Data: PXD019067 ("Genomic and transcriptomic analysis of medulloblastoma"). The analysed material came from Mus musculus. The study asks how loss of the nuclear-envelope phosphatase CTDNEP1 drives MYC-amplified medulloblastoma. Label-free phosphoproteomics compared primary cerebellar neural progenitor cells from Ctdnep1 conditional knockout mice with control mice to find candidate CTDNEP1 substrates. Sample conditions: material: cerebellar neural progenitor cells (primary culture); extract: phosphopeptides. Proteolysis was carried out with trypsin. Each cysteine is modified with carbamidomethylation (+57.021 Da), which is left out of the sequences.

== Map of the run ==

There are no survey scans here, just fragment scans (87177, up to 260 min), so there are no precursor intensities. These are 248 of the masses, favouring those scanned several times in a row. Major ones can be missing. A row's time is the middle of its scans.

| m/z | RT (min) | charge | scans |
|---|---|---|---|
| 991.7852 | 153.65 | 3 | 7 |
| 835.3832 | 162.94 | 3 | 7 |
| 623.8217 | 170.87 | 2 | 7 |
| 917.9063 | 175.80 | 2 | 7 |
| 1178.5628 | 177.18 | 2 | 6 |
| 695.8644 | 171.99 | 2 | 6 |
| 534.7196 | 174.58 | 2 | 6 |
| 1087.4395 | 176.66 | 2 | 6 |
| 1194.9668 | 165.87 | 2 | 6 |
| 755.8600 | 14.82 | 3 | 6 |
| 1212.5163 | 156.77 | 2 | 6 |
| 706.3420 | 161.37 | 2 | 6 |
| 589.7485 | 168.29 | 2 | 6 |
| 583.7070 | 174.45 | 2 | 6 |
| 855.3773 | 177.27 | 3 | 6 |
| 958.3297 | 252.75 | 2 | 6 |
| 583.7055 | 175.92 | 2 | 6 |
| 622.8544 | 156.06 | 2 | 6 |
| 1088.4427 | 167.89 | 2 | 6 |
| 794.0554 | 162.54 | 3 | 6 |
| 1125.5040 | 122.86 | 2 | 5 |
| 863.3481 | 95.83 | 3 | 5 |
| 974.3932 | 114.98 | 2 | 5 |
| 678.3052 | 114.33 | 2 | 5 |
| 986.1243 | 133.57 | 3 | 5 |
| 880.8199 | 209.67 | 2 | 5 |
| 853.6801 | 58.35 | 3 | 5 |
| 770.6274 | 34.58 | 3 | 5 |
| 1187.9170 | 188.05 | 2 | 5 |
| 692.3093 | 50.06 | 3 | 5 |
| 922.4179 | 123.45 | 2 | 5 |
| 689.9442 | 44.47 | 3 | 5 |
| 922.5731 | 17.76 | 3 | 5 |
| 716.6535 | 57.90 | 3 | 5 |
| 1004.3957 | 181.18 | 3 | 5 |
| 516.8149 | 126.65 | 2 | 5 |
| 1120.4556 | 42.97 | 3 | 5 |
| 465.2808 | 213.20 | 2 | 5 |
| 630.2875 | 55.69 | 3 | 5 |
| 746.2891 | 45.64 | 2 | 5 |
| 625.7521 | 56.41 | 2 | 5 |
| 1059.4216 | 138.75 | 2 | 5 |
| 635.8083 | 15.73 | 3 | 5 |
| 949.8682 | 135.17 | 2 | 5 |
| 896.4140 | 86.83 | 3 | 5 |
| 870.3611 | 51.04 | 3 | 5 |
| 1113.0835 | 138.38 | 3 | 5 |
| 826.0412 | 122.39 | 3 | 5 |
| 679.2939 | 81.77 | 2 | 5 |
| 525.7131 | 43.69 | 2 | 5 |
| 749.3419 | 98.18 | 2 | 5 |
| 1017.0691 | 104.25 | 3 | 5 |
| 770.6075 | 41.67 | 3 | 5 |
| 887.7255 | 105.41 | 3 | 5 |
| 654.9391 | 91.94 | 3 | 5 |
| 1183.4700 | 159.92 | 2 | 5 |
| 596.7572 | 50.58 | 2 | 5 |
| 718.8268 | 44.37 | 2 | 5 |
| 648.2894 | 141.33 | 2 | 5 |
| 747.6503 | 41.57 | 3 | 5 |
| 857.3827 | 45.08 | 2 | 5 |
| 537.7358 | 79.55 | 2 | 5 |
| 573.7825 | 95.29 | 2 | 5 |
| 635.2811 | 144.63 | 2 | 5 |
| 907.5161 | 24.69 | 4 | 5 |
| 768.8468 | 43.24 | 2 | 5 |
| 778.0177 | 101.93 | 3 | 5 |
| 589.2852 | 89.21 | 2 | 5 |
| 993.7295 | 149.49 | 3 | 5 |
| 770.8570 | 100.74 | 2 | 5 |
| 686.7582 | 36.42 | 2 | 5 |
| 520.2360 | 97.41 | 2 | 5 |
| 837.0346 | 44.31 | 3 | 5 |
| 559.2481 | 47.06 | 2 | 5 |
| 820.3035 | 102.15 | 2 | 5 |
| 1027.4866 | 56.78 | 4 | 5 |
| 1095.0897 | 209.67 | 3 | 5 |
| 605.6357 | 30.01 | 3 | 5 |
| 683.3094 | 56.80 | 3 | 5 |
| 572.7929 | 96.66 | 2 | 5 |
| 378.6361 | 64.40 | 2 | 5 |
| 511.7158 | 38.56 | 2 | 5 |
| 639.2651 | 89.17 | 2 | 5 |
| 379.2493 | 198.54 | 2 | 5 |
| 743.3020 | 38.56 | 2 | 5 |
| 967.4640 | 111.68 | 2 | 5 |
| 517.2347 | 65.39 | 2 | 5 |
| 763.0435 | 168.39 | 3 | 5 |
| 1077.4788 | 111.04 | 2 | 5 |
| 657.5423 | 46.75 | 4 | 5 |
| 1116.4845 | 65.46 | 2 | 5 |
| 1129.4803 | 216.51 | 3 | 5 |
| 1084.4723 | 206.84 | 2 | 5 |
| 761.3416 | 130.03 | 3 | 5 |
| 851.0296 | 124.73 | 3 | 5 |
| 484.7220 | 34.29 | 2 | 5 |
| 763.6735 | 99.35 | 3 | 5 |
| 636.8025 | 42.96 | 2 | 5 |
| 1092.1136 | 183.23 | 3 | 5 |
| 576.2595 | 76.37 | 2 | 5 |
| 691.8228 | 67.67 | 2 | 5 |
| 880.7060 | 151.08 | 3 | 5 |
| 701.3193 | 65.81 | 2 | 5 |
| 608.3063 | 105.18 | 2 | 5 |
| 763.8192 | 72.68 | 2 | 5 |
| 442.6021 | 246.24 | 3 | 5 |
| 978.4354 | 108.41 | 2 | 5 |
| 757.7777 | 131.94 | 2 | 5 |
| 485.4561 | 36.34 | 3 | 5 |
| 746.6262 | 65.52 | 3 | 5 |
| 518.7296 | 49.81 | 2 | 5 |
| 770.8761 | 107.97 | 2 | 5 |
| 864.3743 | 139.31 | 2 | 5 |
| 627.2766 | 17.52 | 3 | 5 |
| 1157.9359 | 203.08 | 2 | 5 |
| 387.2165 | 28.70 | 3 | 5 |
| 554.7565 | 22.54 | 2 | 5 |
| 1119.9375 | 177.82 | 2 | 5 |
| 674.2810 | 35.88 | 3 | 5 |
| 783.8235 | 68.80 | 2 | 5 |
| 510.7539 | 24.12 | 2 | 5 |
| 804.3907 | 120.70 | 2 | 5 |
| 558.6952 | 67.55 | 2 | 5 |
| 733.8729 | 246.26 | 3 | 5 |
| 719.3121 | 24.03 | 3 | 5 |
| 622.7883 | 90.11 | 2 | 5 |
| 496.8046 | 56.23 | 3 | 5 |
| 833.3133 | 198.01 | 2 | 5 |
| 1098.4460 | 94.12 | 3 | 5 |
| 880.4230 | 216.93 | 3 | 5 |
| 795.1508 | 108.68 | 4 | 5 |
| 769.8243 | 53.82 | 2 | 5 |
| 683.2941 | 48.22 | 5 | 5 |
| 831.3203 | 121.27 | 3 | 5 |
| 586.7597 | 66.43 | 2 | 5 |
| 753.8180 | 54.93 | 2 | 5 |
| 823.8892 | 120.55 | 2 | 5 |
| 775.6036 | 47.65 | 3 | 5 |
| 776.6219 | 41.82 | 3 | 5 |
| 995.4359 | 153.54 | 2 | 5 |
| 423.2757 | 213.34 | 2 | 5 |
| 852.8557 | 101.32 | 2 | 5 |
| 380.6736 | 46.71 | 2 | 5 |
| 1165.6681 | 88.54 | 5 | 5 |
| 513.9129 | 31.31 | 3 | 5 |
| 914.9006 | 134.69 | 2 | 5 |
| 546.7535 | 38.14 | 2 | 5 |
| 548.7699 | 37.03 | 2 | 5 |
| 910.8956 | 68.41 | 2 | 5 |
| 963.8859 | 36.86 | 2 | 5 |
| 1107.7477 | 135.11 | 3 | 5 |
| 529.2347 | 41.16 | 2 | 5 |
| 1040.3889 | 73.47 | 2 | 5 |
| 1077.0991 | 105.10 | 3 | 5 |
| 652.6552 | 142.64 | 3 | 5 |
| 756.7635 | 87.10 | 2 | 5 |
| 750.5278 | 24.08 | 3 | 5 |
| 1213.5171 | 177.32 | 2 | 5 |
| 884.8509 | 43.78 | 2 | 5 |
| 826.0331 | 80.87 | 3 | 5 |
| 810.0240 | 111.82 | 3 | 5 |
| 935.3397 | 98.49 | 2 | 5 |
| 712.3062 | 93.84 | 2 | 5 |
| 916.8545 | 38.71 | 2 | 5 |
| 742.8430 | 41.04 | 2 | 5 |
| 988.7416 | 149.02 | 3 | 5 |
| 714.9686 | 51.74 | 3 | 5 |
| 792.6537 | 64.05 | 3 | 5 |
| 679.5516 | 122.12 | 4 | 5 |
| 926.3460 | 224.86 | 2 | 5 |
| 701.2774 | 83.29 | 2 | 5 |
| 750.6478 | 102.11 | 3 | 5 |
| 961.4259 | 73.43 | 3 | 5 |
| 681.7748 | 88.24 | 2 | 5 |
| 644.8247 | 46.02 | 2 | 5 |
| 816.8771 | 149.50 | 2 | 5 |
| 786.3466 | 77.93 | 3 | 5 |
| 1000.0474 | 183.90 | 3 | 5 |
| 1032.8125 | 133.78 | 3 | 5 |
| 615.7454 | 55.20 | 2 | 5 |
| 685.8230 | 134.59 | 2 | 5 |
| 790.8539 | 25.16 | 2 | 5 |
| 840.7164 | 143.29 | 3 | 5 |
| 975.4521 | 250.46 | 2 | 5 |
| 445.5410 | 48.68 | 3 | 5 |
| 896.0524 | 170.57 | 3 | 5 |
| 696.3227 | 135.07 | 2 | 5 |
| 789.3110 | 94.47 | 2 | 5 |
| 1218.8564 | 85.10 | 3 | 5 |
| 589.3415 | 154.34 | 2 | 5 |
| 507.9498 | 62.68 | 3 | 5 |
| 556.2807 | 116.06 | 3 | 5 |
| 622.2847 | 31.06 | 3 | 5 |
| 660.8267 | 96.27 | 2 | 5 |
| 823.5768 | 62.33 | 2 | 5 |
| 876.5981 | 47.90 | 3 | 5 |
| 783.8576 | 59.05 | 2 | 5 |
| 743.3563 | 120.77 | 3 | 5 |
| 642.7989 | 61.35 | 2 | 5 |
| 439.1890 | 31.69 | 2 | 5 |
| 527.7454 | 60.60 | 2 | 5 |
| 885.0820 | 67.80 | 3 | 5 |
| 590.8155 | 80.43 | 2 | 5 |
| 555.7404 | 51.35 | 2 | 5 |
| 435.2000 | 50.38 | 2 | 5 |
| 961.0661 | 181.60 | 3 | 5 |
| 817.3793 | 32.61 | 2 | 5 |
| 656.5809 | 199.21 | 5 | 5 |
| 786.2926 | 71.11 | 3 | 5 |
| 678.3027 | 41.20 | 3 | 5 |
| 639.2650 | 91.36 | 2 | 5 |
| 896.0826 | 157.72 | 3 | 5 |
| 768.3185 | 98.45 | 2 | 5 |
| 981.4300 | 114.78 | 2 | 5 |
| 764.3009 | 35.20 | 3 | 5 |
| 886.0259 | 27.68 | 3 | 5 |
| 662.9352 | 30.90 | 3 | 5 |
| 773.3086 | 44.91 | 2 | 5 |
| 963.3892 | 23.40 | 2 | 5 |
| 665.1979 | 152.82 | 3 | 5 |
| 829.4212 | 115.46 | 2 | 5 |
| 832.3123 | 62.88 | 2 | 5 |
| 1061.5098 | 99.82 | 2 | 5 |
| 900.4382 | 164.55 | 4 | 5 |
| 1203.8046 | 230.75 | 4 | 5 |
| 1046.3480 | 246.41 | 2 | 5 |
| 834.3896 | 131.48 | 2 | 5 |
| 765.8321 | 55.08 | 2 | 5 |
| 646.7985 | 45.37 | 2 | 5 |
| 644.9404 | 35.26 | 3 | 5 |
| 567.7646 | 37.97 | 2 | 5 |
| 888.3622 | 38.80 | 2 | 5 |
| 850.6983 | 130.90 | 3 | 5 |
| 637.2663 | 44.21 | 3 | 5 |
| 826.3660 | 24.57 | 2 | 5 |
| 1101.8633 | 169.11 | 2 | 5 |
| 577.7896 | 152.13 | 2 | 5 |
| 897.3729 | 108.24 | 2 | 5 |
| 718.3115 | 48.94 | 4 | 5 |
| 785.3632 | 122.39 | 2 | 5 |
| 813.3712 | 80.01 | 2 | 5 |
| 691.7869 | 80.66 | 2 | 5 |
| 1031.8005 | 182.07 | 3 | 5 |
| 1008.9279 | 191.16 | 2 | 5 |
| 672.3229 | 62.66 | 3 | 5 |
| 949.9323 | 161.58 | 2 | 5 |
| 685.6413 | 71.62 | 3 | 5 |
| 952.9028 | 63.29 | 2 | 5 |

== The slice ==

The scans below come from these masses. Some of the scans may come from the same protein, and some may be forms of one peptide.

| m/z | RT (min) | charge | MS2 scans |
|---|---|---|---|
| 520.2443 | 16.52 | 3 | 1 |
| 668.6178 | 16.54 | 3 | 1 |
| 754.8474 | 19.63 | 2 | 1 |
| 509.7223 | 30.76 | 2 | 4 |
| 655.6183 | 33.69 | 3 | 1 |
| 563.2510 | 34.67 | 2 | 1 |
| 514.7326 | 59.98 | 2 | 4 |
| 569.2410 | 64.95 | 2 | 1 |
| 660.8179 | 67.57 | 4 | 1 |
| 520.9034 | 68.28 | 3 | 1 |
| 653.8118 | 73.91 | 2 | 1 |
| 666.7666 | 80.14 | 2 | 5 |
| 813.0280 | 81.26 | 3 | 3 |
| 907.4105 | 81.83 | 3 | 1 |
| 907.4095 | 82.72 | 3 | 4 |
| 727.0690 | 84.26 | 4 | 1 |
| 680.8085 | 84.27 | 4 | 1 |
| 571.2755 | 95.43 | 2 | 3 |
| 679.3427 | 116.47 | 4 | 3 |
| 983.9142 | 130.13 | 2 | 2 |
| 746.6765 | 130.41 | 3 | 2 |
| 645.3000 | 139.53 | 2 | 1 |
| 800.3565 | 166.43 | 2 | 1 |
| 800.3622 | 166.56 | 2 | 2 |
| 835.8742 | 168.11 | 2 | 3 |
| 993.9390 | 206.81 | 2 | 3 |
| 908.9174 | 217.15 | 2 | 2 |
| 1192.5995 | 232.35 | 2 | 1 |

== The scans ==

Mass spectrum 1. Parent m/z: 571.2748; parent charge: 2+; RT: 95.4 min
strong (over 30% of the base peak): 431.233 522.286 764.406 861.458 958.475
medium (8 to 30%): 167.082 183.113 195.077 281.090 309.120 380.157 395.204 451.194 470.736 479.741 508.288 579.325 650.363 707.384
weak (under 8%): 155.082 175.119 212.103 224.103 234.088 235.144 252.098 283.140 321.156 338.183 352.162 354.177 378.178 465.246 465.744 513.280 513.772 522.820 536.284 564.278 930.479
Peptide candidates: {"LS(ph)PGGAALGYR": "high"}
Peaks accounted for:
internal PG: 155.082
y(1): 175.119
b(2)-H3PO4: 183.113
internal PGG: 212.103
b(2): 281.090
internal PGGA: 283.140
y(2)-NH3: 321.156
y(2): 338.183
internal PGGAA: 354.177
y(3)-NH3: 378.178
y(3): 395.204
y(9)²⁺: 431.233
b(6)-H3PO4: 465.246
y(10)-H3PO4²⁺: 465.744
y(4): 508.288
prec-H3PO4²⁺: 522.286
b(7)-H3PO4: 536.284
y(5): 579.325
y(6): 650.363
y(7): 707.384
y(8): 764.406
y(9): 861.458
y(10)-H3PO4: 930.479

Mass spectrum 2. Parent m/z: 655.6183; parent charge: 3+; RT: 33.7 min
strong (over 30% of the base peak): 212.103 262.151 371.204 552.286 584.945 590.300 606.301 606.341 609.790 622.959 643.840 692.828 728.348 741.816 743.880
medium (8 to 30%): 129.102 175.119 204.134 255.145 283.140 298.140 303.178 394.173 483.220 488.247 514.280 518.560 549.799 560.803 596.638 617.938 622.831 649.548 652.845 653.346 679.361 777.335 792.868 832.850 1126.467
Peptide candidates: {"GGPAEAPS(ph)PRGS(ph)PRPESR": "high"}
Peaks accounted for:
y(1): 175.119
b(3): 212.103
a(4): 255.145
y(2): 262.151
b(4): 283.140
internal PAE: 298.140
y(6)²⁺: 371.204
b(5)-H2O: 394.173
b(6): 483.220
y(4): 488.247
y(10)-H3PO4²⁺: 560.803
y(10)²⁺: 609.790
prec-H3PO4³⁺: 622.959
y(12)-H3PO4²⁺: 692.828
y(13)-H3PO4²⁺: 728.348
y(12)²⁺: 741.816
y(13)²⁺: 777.335
y(14)-H3PO4²⁺: 792.868
y(14)-H2O²⁺: 832.850
b(12)-H3PO4: 1126.467

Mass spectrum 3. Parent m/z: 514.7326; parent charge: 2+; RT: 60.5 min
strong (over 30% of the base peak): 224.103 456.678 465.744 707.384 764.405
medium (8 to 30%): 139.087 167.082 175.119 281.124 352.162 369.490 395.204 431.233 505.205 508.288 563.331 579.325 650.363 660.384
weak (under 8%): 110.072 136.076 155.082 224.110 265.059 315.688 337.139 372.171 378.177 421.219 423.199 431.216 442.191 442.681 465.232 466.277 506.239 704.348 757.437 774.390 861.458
Compared with scan 1, this peptide measures about 113.08 Da lighter. Recurring here: that scan's y(3), y(4), y(5), y(6), y(7), y(8), y(9) and y(9)²⁺.
Peptide candidates: {"S(ph)PGGAALGYR": "high"}
Peaks accounted for:
imm. Y: 136.076
internal PG: 155.082
b(2)-H3PO4: 167.082
y(1): 175.119
b(3)-H3PO4: 224.103
b(2): 265.059
b(4)-H3PO4: 281.124
b(5)-H3PO4: 352.162
y(3)-NH3: 378.177
y(3): 395.204
b(6)-H3PO4: 423.199
y(9)²⁺: 431.233
prec-H3PO4²⁺: 465.744
y(4): 508.288
y(5): 579.325
y(6): 650.363
y(7): 707.384
y(8): 764.405
y(9): 861.458

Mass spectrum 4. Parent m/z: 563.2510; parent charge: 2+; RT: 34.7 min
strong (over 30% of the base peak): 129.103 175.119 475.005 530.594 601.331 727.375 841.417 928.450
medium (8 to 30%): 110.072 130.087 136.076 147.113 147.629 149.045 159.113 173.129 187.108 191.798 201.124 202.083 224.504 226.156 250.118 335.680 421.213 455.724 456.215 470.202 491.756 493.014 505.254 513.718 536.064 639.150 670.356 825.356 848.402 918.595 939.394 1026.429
Peptide candidates: {"VSNGS(ph)PSLER": "fairly high"}
Peaks accounted for:
a(2): 159.113
internal SL-CO: 173.129
y(1): 175.119
b(2): 187.108
internal SL: 201.124
internal SN: 202.083
y(6)-H3PO4²⁺: 335.680
y(8)-H3PO4²⁺: 421.213
y(8)²⁺: 470.202
y(9)²⁺: 513.718
y(5): 601.331
y(6)-H3PO4: 670.356
y(7)-H3PO4: 727.375
y(7): 825.356
y(8)-H3PO4: 841.417
y(9)-H3PO4: 928.450
y(8): 939.394
y(9): 1026.429

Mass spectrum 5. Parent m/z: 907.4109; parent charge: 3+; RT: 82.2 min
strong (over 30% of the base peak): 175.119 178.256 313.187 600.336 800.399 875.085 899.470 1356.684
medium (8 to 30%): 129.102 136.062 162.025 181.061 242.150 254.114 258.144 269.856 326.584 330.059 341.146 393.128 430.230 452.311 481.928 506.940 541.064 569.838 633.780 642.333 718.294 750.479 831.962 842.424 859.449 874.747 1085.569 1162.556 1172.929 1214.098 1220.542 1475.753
Peptide candidates: {"S(ph)RS(ph)PLDKDAYAPSSSVVGTSVGSHR": "fairly high"}
Peaks accounted for:
y(1): 175.119
internal VGT: 258.144
b(3)-H3PO4: 393.128
b(11)-H3PO4²⁺: 633.780
y(6): 642.333
b(6)-H3PO4: 718.294
y(8): 800.399
prec-H3PO4³⁺: 874.747
y(9): 899.470
y(11): 1085.569
y(14): 1356.684

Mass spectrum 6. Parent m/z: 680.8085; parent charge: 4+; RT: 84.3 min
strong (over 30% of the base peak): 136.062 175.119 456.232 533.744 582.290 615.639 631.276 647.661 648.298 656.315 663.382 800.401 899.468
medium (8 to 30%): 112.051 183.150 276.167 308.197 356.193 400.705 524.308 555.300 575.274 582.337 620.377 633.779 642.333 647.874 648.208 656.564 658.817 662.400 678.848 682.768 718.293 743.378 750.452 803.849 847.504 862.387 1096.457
The same neutral mass as scan 5, in a different charge state, but 2 min later. Recurring here: scan 5's y(1), y(6), y(8) and y(9).
Peptide candidates: {"S(ph)RS(ph)PLDKDAYAPSSSVVGTSVGSHR": "fairly high"}
Peaks accounted for:
y(1): 175.119
y(8)²⁺: 400.705
y(4): 456.232
y(5): 555.300
b(11)-H3PO4²⁺: 633.779
y(6): 642.333
prec-H3PO4⁴⁺: 656.315
prec-H3PO4⁴⁺ iso1: 656.564
y(14)²⁺: 678.848
b(11)²⁺: 682.768
b(6)-H3PO4: 718.293
y(7): 743.378
y(8): 800.401
b(16)-H3PO4²⁺: 862.387
y(9): 899.468

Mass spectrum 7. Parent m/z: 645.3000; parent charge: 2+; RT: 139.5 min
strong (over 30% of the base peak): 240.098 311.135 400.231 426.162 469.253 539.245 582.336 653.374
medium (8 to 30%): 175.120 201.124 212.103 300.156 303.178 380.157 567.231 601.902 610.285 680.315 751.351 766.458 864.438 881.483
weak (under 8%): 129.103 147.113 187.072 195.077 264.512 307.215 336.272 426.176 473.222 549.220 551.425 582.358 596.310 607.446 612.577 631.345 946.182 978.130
Peptide candidates: {"(pyro)-QQADLALS(ph)PQR": "high"}
Peaks accounted for:
y(1): 175.120
internal AD: 187.072
a(2): 212.103
b(2): 240.098
internal ADL: 300.156
y(2): 303.178
b(3): 311.135
y(3): 400.231
b(4): 426.162
y(4)-H3PO4: 469.253
b(5): 539.245
y(4)-H2O: 549.220
y(4): 567.231
y(5)-H3PO4: 582.336
prec-H3PO4²⁺: 596.310
b(6): 610.285
y(6)-H3PO4: 653.374
y(5): 680.315
y(6): 751.351
y(7)-H3PO4: 766.458
y(7): 864.438
y(8)-H3PO4: 881.483

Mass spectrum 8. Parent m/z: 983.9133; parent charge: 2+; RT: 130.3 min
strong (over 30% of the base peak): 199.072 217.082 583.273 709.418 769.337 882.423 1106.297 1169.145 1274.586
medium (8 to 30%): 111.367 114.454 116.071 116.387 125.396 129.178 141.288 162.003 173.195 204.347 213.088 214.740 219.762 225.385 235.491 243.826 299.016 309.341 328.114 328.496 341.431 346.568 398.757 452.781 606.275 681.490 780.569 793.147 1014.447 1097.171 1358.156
Peptide candidates: {"DTETGTEAS(ph)ILGESGEYK": "very low", "DTETGT(ph)EASILGESGEYK": "very low", "DTET(ph)GTEASILGESGEYK": "very low"}
Peaks accounted for, assuming the first:
b(2)-H2O: 199.072
b(2): 217.082
b(3)-H2O: 328.114
y(5): 583.273
y(7): 769.337
y(8): 882.423

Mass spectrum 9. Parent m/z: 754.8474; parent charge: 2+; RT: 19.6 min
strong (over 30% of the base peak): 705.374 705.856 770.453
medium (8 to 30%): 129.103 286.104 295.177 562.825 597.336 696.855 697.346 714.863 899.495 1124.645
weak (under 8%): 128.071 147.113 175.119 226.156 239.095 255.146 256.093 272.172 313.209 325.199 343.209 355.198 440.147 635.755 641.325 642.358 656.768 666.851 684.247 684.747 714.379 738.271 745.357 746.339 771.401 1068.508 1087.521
Peptide candidates: {"RVS(ph)GSATPNSEAPR": "low", "RVSGSAT(ph)PNSEAPR": "very low", "RVSGSATPNS(ph)EAPR": "very low", "RVSGS(ph)ATPNSEAPR": "very low"}
Peaks accounted for, assuming the first:
y(1): 175.119
y(2)-NH3: 255.146
y(2): 272.172
b(3)-H3PO4: 325.199
y(3): 343.209
b(7)-H3PO4: 641.325
prec-H3PO4²⁺: 705.856
prec-NH3²⁺: 746.339
b(11)-H3PO4: 1068.508

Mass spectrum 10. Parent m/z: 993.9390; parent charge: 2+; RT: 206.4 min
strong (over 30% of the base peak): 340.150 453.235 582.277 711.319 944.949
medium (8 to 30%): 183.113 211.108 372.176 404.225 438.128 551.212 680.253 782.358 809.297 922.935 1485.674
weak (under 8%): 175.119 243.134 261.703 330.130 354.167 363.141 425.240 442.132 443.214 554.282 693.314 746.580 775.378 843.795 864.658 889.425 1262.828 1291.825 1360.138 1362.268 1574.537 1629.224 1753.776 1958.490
Peptide candidates: {"LVS(ph)RNIY(ph)NREEFMR": "low"}
Peaks accounted for:
y(1): 175.119
y(3): 453.235
y(4): 582.277
y(5)-H2O: 693.314
y(5): 711.319
prec-H3PO4²⁺: 944.949

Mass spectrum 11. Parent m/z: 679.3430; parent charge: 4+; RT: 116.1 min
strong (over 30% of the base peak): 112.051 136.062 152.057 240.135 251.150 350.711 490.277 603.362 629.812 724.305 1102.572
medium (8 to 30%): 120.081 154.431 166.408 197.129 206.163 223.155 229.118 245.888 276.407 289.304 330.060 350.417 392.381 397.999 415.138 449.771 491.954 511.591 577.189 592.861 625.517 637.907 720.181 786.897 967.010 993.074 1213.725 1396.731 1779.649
Peptide candidates: {"HIPAALPVSGTLS(ph)SSNPDLLQSHHR": "low", "HIPAALPVSGTLSS(ph)SNPDLLQSHHR": "very low", "HIPAALPVSGTLSSS(ph)NPDLLQSHHR": "very low"}
Peaks accounted for, assuming the first:
a(2): 223.155
internal PAA: 240.135
b(2): 251.150
b(7)²⁺: 350.711
b(5): 490.277
b(6): 603.362
y(14)-H3PO4²⁺: 786.897
y(9): 1102.572

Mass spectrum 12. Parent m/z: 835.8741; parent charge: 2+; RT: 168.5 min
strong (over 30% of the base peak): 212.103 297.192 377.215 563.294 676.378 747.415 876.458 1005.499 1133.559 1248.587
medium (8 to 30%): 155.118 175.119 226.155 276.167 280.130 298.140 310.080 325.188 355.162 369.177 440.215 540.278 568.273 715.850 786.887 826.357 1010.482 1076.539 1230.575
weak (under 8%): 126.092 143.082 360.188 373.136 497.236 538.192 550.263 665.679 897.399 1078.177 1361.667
Peptide candidates: {"AAS(ph)LDGAEEALWTTR": "high"}
Peaks accounted for:
b(2): 143.082
y(1): 175.119
b(3)-H3PO4: 212.103
y(2): 276.167
b(3): 310.080
b(4)-H3PO4: 325.188
y(3)-NH3: 360.188
internal DGAE: 373.136
y(3): 377.215
b(5)-H3PO4: 440.215
b(6)-H3PO4: 497.236
b(5): 538.192
y(4): 563.294
b(7)-H3PO4: 568.273
y(5): 676.378
y(13)-H3PO4²⁺: 715.850
y(6): 747.415
prec-H3PO4²⁺: 786.887
b(9)-H3PO4: 826.357
y(7): 876.458
b(10)-H3PO4: 897.399
y(8): 1005.499
b(11)-H3PO4: 1010.482
y(9): 1076.539
y(10): 1133.559
y(11)-H2O: 1230.575
y(11): 1248.587
y(12): 1361.667

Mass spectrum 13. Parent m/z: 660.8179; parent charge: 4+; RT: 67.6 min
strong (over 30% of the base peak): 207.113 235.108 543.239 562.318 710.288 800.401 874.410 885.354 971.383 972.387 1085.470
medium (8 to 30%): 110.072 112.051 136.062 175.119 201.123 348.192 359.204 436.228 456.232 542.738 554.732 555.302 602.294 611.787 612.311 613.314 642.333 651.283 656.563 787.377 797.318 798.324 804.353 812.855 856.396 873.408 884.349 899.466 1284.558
Peptide candidates: {"SRS(ph)PLDKDAYAPSSSVVGTSVGSHR": "very low", "S(ph)RSPLDKDAYAPSSSVVGTSVGSHR": "very low", "SRSPLDKDAY(ph)APSSSVVGTSVGSHR": "very low"}
Peaks accounted for, assuming the first:
imm. H: 110.072
y(1): 175.119
y(4): 456.232
y(5): 555.302
y(6): 642.333
prec-NH3⁴⁺: 656.563
y(16)-NH3²⁺: 787.377
y(8): 800.401
b(15)-H2O²⁺: 812.855
y(9): 899.466
b(11): 1284.558

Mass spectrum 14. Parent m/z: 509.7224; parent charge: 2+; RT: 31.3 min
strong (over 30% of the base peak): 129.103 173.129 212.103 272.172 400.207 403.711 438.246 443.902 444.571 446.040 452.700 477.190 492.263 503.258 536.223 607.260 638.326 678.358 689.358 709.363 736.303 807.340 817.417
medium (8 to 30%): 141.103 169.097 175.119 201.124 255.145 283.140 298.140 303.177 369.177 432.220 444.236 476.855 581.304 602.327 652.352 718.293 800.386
Against scan 2, this peptide measures about 946.40 Da lighter. The peaks in common include that scan's b(3), b(4) and y(1).
Peptide candidates: {"GGPAEAPS(ph)PR": "high"}
Peaks accounted for:
internal PA-CO: 141.103
internal PA: 169.097
y(1): 175.119
b(3): 212.103
y(2)-NH3: 255.145
y(2): 272.172
b(4): 283.140
internal PAE: 298.140
internal PAEA: 369.177
y(8)-H3PO4²⁺: 403.711
y(9)-H3PO4²⁺: 432.220
y(4)-H3PO4: 438.246
y(8)²⁺: 452.700
y(4): 536.223
y(5): 607.260
y(6)-H3PO4: 638.326
y(7)-H3PO4: 709.363
y(6)-H2O: 718.293
y(6): 736.303
y(7): 807.340

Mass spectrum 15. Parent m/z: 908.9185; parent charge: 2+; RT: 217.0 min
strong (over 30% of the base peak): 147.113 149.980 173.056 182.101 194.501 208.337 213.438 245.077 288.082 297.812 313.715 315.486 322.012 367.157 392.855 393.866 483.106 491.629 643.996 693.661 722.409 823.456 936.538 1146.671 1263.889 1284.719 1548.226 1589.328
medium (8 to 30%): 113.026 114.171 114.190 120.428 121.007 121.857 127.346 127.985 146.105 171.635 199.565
Peptide candidates: {"DGDESS(ph)PILTSFELVK": "medium", "DGDES(ph)SPILTSFELVK": "very low"}
Peaks accounted for, assuming the first:
y(1): 147.113
b(2): 173.056
b(3): 288.082
y(6): 722.409
y(7): 823.456
y(8): 936.538
y(10): 1146.671

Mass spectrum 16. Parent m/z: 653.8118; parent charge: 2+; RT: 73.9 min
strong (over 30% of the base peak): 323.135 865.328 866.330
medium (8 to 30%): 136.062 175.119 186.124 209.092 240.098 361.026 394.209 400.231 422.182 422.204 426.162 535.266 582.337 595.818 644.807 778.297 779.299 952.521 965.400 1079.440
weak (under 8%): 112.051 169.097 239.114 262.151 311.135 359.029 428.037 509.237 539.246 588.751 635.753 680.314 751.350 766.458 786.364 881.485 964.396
Compared with scan 7, the neutral mass is about 17.02 Da heavier. The peaks in common include that scan's y(1), y(3), y(5) and y(6).
Peptide candidates: {"QQADLALS(ph)PQR": "high"}
Peaks accounted for:
y(1): 175.119
b(2)-H2O: 239.114
b(2)-NH3: 240.098
b(3)-NH3: 311.135
y(3): 400.231
b(4)-NH3: 426.162
b(5)-NH3: 539.246
y(5)-H3PO4: 582.337
prec-H2O²⁺: 644.807
y(5): 680.314
y(6): 751.350
y(7)-H3PO4: 766.458
y(8)-H3PO4: 881.485
y(9)-H3PO4: 952.521

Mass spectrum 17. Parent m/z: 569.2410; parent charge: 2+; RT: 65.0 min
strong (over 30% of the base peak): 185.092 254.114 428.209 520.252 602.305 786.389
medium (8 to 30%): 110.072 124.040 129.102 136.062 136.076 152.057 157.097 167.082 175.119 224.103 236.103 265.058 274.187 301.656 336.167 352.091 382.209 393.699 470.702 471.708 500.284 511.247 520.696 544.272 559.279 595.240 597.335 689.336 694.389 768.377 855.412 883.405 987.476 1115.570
Peptide candidates: {"SPS(ph)PSPGSWR": "fairly high"}
Peaks accounted for:
a(2): 157.097
b(2)-H2O: 167.082
y(1): 175.119
b(2): 185.092
b(3)-H3PO4: 254.114
internal PS(ph): 265.058
y(5)²⁺: 301.656
y(6)-H2O²⁺: 336.167
b(3): 352.091
y(7)²⁺: 393.699
y(8)-H3PO4²⁺: 428.209
prec-H3PO4²⁺: 520.252
y(5): 602.305
y(6): 689.336
y(7)-H2O: 768.377
y(7): 786.389
y(8)-H3PO4: 855.412

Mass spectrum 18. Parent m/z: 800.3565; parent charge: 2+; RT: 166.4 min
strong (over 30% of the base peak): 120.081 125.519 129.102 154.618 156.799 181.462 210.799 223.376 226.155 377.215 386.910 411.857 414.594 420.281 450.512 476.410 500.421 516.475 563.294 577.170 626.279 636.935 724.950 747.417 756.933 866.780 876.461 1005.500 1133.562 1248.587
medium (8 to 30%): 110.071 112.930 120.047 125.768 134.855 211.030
Against scan 12, the neutral mass is about 71.04 Da lighter. Shared peaks include scan 12's y(3), y(4), y(6), y(7), y(8), y(10) and y(11).
Peptide candidates: {"AS(ph)LDGAEEALWTTR": "high"}
Peaks accounted for:
y(3): 377.215
y(4): 563.294
b(7)-H3PO4: 626.279
y(6): 747.417
y(7): 876.461
y(8): 1005.500
y(10): 1133.562
y(11): 1248.587

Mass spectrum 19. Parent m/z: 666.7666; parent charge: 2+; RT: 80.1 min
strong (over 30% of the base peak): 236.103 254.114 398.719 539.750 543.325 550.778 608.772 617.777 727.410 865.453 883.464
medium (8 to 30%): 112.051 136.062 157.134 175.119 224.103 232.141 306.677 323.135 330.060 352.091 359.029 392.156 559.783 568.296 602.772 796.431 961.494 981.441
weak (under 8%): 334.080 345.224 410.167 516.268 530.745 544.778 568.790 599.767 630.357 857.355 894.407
Peptide candidates: {"SS(ph)PSS(ph)PSPTLGR": "fairly high", "S(ph)SPSS(ph)PSPTLGR": "very low"}
Peaks accounted for, assuming the first:
y(1): 175.119
y(2): 232.141
b(3)-H3PO4: 254.114
y(6)-H2O²⁺: 306.677
b(3)-H2O: 334.080
y(3): 345.224
b(3): 352.091
y(8)-H3PO4²⁺: 398.719
y(10)-H2O²⁺: 530.745
y(10)²⁺: 539.750
y(5): 543.325
prec-H3PO4²⁺: 617.777
y(6): 630.357
y(7): 727.410
y(8)-H3PO4: 796.431
y(9)-H3PO4: 883.464
y(8): 894.407
y(9): 981.441

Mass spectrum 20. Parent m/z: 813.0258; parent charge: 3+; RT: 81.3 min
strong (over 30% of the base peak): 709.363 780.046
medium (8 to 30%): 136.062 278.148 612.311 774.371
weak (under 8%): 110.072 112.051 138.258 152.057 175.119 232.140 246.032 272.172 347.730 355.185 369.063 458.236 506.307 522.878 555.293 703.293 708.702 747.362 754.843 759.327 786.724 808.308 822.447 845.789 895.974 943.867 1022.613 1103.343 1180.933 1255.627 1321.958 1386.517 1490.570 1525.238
Peptide candidates: {"GRS(ph)PPQSSCYGETQIPGPPEGR": "fairly high"}
Peaks accounted for:
y(1): 175.119
y(2): 232.140
y(5)²⁺: 278.148
y(7)²⁺: 355.185
y(4): 458.236
y(5): 555.293
y(6): 612.311
b(6): 703.293
y(7): 709.363
b(14)-H3PO4²⁺: 759.327
b(14)²⁺: 808.308
y(8): 822.447
b(12): 1386.517

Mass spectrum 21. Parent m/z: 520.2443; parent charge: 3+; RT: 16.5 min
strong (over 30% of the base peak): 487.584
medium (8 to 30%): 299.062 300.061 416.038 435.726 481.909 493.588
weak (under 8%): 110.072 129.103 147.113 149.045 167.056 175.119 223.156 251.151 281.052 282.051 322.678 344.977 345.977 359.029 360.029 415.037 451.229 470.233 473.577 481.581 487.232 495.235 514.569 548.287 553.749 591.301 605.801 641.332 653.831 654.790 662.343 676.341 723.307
Peptide candidates: {"HLDRS(ph)PESERPR": "high"}
Peaks accounted for:
imm. H: 110.072
y(1): 175.119
a(2): 223.156
b(2): 251.151
y(5)²⁺: 322.678
y(7)²⁺: 435.726
y(8)-H3PO4²⁺: 470.233
prec-H3PO4³⁺: 487.584
prec-NH3³⁺: 514.569
y(9)-H3PO4²⁺: 548.287
b(5)-H3PO4: 591.301
y(10)-H3PO4²⁺: 605.801
y(10)²⁺: 654.790
y(11)-H3PO4²⁺: 662.343

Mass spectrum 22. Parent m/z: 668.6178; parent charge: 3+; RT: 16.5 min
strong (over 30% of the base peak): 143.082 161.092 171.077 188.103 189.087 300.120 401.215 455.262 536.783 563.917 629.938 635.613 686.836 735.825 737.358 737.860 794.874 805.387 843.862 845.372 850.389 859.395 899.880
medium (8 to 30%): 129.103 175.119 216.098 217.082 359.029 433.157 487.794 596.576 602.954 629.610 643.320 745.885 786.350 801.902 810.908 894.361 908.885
Peptide candidates: {"TSEDTSSGS(ph)PPKKS(ph)PGGPK": "low", "TSEDTSS(ph)GSPPKKS(ph)PGGPK": "very low"}
Peaks accounted for, assuming the first:
y(1)-H2O: 129.103
a(2): 161.092
b(2)-H2O: 171.077
b(2): 189.087
internal SE: 217.082
b(3)-H2O: 300.120
b(4): 433.157
y(5): 455.262
y(10)-H3PO4²⁺: 487.794
y(10)²⁺: 536.783
y(13)-H3PO4²⁺: 643.320
y(14)-H3PO4²⁺: 686.836
y(14)²⁺: 735.825
y(15)-H3PO4²⁺: 737.358
y(15)-H3PO4²⁺ iso1: 737.860
y(15)²⁺: 786.350
y(16)-H3PO4²⁺: 794.874
y(16)²⁺: 843.862
y(17)-H3PO4²⁺: 859.395

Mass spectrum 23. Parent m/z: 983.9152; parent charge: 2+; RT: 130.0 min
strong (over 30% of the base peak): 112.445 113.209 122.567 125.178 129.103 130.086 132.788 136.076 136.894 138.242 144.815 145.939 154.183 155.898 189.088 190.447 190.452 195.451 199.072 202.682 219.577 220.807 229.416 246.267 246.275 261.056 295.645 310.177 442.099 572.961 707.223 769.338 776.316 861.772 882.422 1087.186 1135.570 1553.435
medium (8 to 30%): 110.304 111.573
Peptide candidates: {"DTETGTEAS(ph)ILGESGEYK": "low"}
Peaks accounted for:
y(1)-H2O: 129.103
y(1)-NH3: 130.086
imm. Y: 136.076
a(2): 189.088
b(2)-H2O: 199.072
y(2): 310.177
y(7): 769.338
y(8): 882.422
y(11)-H3PO4: 1135.570

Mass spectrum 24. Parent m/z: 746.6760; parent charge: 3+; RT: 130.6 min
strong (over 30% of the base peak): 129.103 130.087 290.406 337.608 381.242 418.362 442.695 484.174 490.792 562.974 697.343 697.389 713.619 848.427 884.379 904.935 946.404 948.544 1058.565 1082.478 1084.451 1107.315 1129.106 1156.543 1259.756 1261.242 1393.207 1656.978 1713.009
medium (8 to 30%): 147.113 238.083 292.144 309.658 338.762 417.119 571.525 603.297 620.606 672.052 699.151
Peptide candidates: {"ALEQSHS(ph)LPLPTPSSTS(ph)PTK": "very low", "ALEQS(ph)HSLPLPTPSSTS(ph)PTK": "very low", "ALEQSHS(ph)LPLPTPSS(ph)TSPTK": "very low"}
Peaks accounted for, assuming the first:
y(1)-H2O: 129.103
y(1)-NH3: 130.087
y(1): 147.113
y(8)²⁺: 442.695
b(8)-H3PO4: 848.427
y(8): 884.379
b(8): 946.404
b(10)-H3PO4: 1058.565
y(10): 1082.478
b(10): 1156.543

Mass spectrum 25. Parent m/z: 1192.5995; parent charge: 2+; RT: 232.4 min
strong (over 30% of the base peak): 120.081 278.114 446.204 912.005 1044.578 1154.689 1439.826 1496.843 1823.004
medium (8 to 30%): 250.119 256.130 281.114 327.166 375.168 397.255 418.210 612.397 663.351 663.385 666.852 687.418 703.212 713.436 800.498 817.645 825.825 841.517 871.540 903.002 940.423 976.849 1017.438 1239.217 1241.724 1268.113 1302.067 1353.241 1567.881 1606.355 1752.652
Peptide candidates: {"(ac)-SS(ph)PPAPGTAGPTSPSVALTNLALR": "medium", "(ac)-S(ph)SPPAPGTAGPTSPSVALTNLALR": "very low"}
Peaks accounted for, assuming the first:
internal PGT: 256.130
internal APGT: 327.166
y(6): 687.418
y(7): 800.498
y(8): 871.540
y(19)-H2O²⁺: 903.002
y(19)²⁺: 912.005
y(22)²⁺: 1044.578
y(11): 1154.689
y(12): 1241.724
y(14): 1439.826
y(15): 1496.843
y(16): 1567.881
y(19): 1823.004

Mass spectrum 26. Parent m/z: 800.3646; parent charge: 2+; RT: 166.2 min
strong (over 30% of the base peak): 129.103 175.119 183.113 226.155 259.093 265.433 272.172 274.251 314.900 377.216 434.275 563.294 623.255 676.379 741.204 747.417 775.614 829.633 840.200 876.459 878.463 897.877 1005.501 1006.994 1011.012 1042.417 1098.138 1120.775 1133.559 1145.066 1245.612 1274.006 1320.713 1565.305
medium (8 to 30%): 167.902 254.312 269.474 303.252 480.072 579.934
The same precursor as scan 18 and at about the same time. The peaks in common include scan 18's y(3), y(4), y(6), y(7), y(8) and y(10).
Peptide candidates: {"AS(ph)LDGAEEALWTTR": "fairly high"}
Peaks accounted for:
y(1): 175.119
y(3): 377.216
y(4): 563.294
y(5): 676.379
y(6): 747.417
y(7): 876.459
y(8): 1005.501
y(10): 1133.559

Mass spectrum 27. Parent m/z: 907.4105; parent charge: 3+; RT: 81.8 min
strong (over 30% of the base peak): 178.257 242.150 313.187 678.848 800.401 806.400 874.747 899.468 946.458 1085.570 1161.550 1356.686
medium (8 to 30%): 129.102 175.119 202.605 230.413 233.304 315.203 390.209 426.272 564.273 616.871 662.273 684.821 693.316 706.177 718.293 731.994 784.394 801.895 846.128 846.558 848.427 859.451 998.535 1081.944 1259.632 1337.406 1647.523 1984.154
Same precursor as scan 5 and at about the same time. The peaks in common include scan 5's y(1), y(8), y(9), y(11) and y(14).
Peptide candidates: {"S(ph)RS(ph)PLDKDAYAPSSSVVGTSVGSHR": "fairly high"}
Peaks accounted for:
y(1): 175.119
y(14)²⁺: 678.848
b(6)-H3PO4: 718.293
y(8): 800.401
prec-H3PO4³⁺: 874.747
y(9): 899.468
y(10): 998.535
y(11): 1085.570
y(13): 1259.632
y(14): 1356.686

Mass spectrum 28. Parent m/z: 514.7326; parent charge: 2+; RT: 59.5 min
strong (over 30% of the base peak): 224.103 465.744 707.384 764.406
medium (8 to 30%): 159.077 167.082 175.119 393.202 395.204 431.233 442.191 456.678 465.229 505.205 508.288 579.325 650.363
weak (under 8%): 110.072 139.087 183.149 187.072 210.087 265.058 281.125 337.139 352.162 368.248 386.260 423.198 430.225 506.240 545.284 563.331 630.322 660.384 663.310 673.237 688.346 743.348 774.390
The same precursor as scan 3. Recurring here: that scan's y(1), y(3), y(4), y(5), y(6), y(7), y(8) and y(9)²⁺.
Peptide candidates: {"S(ph)PGGAALGYR": "high"}
Peaks accounted for:
b(2)-H3PO4: 167.082
y(1): 175.119
b(3)-H3PO4: 224.103
b(2): 265.058
b(4)-H3PO4: 281.125
b(5)-H3PO4: 352.162
y(3): 395.204
b(6)-H3PO4: 423.198
y(9)²⁺: 431.233
prec-H3PO4²⁺: 465.744
y(4): 508.288
y(5): 579.325
y(6): 650.363
y(7): 707.384
y(8): 764.406

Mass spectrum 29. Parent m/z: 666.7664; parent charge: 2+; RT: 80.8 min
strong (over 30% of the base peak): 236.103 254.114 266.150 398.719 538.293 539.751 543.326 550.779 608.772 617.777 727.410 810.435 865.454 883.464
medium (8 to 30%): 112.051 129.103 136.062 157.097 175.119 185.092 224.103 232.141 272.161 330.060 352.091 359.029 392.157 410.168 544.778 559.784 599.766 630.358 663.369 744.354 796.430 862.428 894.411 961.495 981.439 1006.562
Same precursor as scan 19. The peaks in common include that scan's y(1), y(2), y(5), y(6), y(7), y(8), y(9) and y(10)²⁺.
Peptide candidates: {"SS(ph)PSS(ph)PSPTLGR": "fairly high", "S(ph)SPSS(ph)PSPTLGR": "very low"}
Peaks accounted for, assuming the first:
internal PS-CO: 157.097
y(1): 175.119
internal PS: 185.092
y(2): 232.141
b(3)-H3PO4: 254.114
internal TLG: 272.161
b(3): 352.091
y(8)-H3PO4²⁺: 398.719
y(10)²⁺: 539.751
y(5): 543.326
prec-H3PO4²⁺: 617.777
y(6): 630.358
y(7): 727.410
y(8)-H3PO4: 796.430
y(9)-H3PO4: 883.464
y(8): 894.411
y(9): 981.439

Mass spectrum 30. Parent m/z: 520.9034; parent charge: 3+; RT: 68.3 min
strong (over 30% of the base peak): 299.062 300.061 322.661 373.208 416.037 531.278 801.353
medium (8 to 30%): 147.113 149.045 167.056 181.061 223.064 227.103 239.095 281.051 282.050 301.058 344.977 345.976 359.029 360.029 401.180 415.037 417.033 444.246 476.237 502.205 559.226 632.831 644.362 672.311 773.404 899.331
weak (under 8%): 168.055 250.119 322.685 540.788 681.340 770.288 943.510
Peptide candidates: {"ES(ph)PSHGLELSAPEK": "high"}
Peaks accounted for:
y(1): 147.113
y(6)²⁺: 322.685
y(3): 373.208
y(4): 444.246
y(5): 531.278
y(10)²⁺: 540.788
b(10)²⁺: 559.226
y(12)²⁺: 632.831
y(6): 644.362
b(7)-H2O: 770.288
y(7): 773.404
b(8)-H2O: 899.331
y(9): 943.510

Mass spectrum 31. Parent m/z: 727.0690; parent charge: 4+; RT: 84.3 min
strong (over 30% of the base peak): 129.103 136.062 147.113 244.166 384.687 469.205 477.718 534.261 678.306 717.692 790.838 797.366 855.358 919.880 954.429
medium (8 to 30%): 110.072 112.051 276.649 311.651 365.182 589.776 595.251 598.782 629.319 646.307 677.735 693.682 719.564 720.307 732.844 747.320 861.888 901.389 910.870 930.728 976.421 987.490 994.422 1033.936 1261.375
Peptide candidates: {"KTAHNSEADLEESFNEHELEPSS(ph)PK": "medium", "KTAHNSEADLEESFNEHELEPS(ph)SPK": "very low"}
Peaks accounted for, assuming the first:
imm. H: 110.072
y(1)-H2O: 129.103
y(1): 147.113
y(2): 244.166
b(5)²⁺: 276.649
b(6)-NH3²⁺: 311.651
b(7)²⁺: 384.687
b(9)-NH3²⁺: 469.205
b(9)²⁺: 477.718
b(10)²⁺: 534.261
b(11)-H2O²⁺: 589.776
y(5): 595.251
b(11)²⁺: 598.782
y(12)²⁺: 747.320
y(13)²⁺: 790.838
y(14)²⁺: 855.358
y(15)-H2O²⁺: 910.870
y(15)²⁺: 919.880
b(9): 954.429
y(16)²⁺: 976.421
y(17)²⁺: 1033.936

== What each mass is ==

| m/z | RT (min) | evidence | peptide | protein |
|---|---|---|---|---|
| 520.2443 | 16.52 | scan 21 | HLDRS(ph)PESERPR | Rbm15 |
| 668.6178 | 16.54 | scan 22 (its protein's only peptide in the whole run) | TSEDTSSGS(ph)PPKKS(ph)PGGPK (site uncertain) | Api5 (rests on one peptide) |
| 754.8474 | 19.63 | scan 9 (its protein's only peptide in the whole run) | RVS(ph)GSATPNSEAPR (site uncertain) | Ddx51 (rests on one peptide) |
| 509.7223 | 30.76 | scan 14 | GGPAEAPS(ph)PR | Tmem245 |
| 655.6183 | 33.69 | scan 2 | GGPAEAPS(ph)PRGS(ph)PRPESR | Tmem245 |
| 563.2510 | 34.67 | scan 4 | VSNGS(ph)PSLER | Cdkn1b |
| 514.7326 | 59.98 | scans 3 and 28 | S(ph)PGGAALGYR | Rbm15 |
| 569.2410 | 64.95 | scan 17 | SPS(ph)PSPGSWR | Mcf2l |
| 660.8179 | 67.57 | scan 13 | SRS(ph)PLDKDAYAPSSSVVGTSVGSHR (only a guess) | Rbm15, if the peptide is right |
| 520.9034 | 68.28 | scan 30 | ES(ph)PSHGLELSAPEK | Acsbg1 |
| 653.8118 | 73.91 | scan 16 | QQADLALS(ph)PQR | Nav1 |
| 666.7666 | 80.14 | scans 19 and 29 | SS(ph)PSS(ph)PSPTLGR (site uncertain) | Tmem245 |
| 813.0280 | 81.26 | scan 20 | GRS(ph)PPQSSCYGETQIPGPPEGR | Nav1 |
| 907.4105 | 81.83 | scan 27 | S(ph)RS(ph)PLDKDAYAPSSSVVGTSVGSHR | Rbm15 |
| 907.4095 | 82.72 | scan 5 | S(ph)RS(ph)PLDKDAYAPSSSVVGTSVGSHR | Rbm15 |
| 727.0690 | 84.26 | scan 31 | KTAHNSEADLEESFNEHELEPSS(ph)PK (site uncertain) | Phf6 |
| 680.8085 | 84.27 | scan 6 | S(ph)RS(ph)PLDKDAYAPSSSVVGTSVGSHR | Rbm15 |
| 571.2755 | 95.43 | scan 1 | LS(ph)PGGAALGYR | Rbm15 |
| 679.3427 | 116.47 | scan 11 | HIPAALPVSGTLS(ph)SSNPDLLQSHHR (site uncertain) | Rapgef2 |
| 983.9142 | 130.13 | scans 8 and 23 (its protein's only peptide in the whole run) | DTETGTEAS(ph)ILGESGEYK (uncertain) | Ptrh2, if the peptide is right (rests on one peptide) |
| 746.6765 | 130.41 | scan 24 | ALEQSHS(ph)LPLPTPSSTS(ph)PTK (only a guess) | Mcf2l, if the peptide is right |
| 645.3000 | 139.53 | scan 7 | (pyro)-QQADLALS(ph)PQR | Nav1 |
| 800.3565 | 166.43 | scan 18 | AS(ph)LDGAEEALWTTR | Acsbg1 |
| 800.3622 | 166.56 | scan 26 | AS(ph)LDGAEEALWTTR | Acsbg1 |
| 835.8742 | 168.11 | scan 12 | AAS(ph)LDGAEEALWTTR | Acsbg1 |
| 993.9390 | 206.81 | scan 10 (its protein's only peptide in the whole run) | LVS(ph)RNIY(ph)NREEFMR (uncertain) | MHC class II beta chain A-beta-7 (Q9GIQ7), if the peptide is right (rests on one peptide) |
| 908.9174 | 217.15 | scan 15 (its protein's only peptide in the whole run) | DGDESS(ph)PILTSFELVK (site uncertain) | Pik3c3 (rests on one peptide) |
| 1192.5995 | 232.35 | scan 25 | (ac)-SS(ph)PPAPGTAGPTSPSVALTNLALR (site uncertain) | Srsf11 |

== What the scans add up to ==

- Scans 1, 3, 5, 6, 21, 27 and 28: 4 peptides of RNA-binding protein 15 (Rbm15, Q0VBL3). These scans cover residues 256-280, 292-302 and 651-662 of its 962 residues. Scan 13 may belong here too.
- Scans 2, 14, 19 and 29: 3 peptides of Transmembrane protein 245 (Tmem245, B1AZA5). These scans cover residues 5-22 and 323-334 of its 876 residues.
- Scans 7, 16 and 20: 2 peptides of Neuron navigator 1 (Nav1, A0A589P973). These scans cover residues 43-53 and 143-164 of its 2098 residues.
- Scans 12, 18, 26 and 30: 3 peptides of Long-chain-fatty-acid--CoA ligase ACSBG1 (Acsbg1, Q99PU5). These scans cover residues 52-65 and 68-82 of its 721 residues.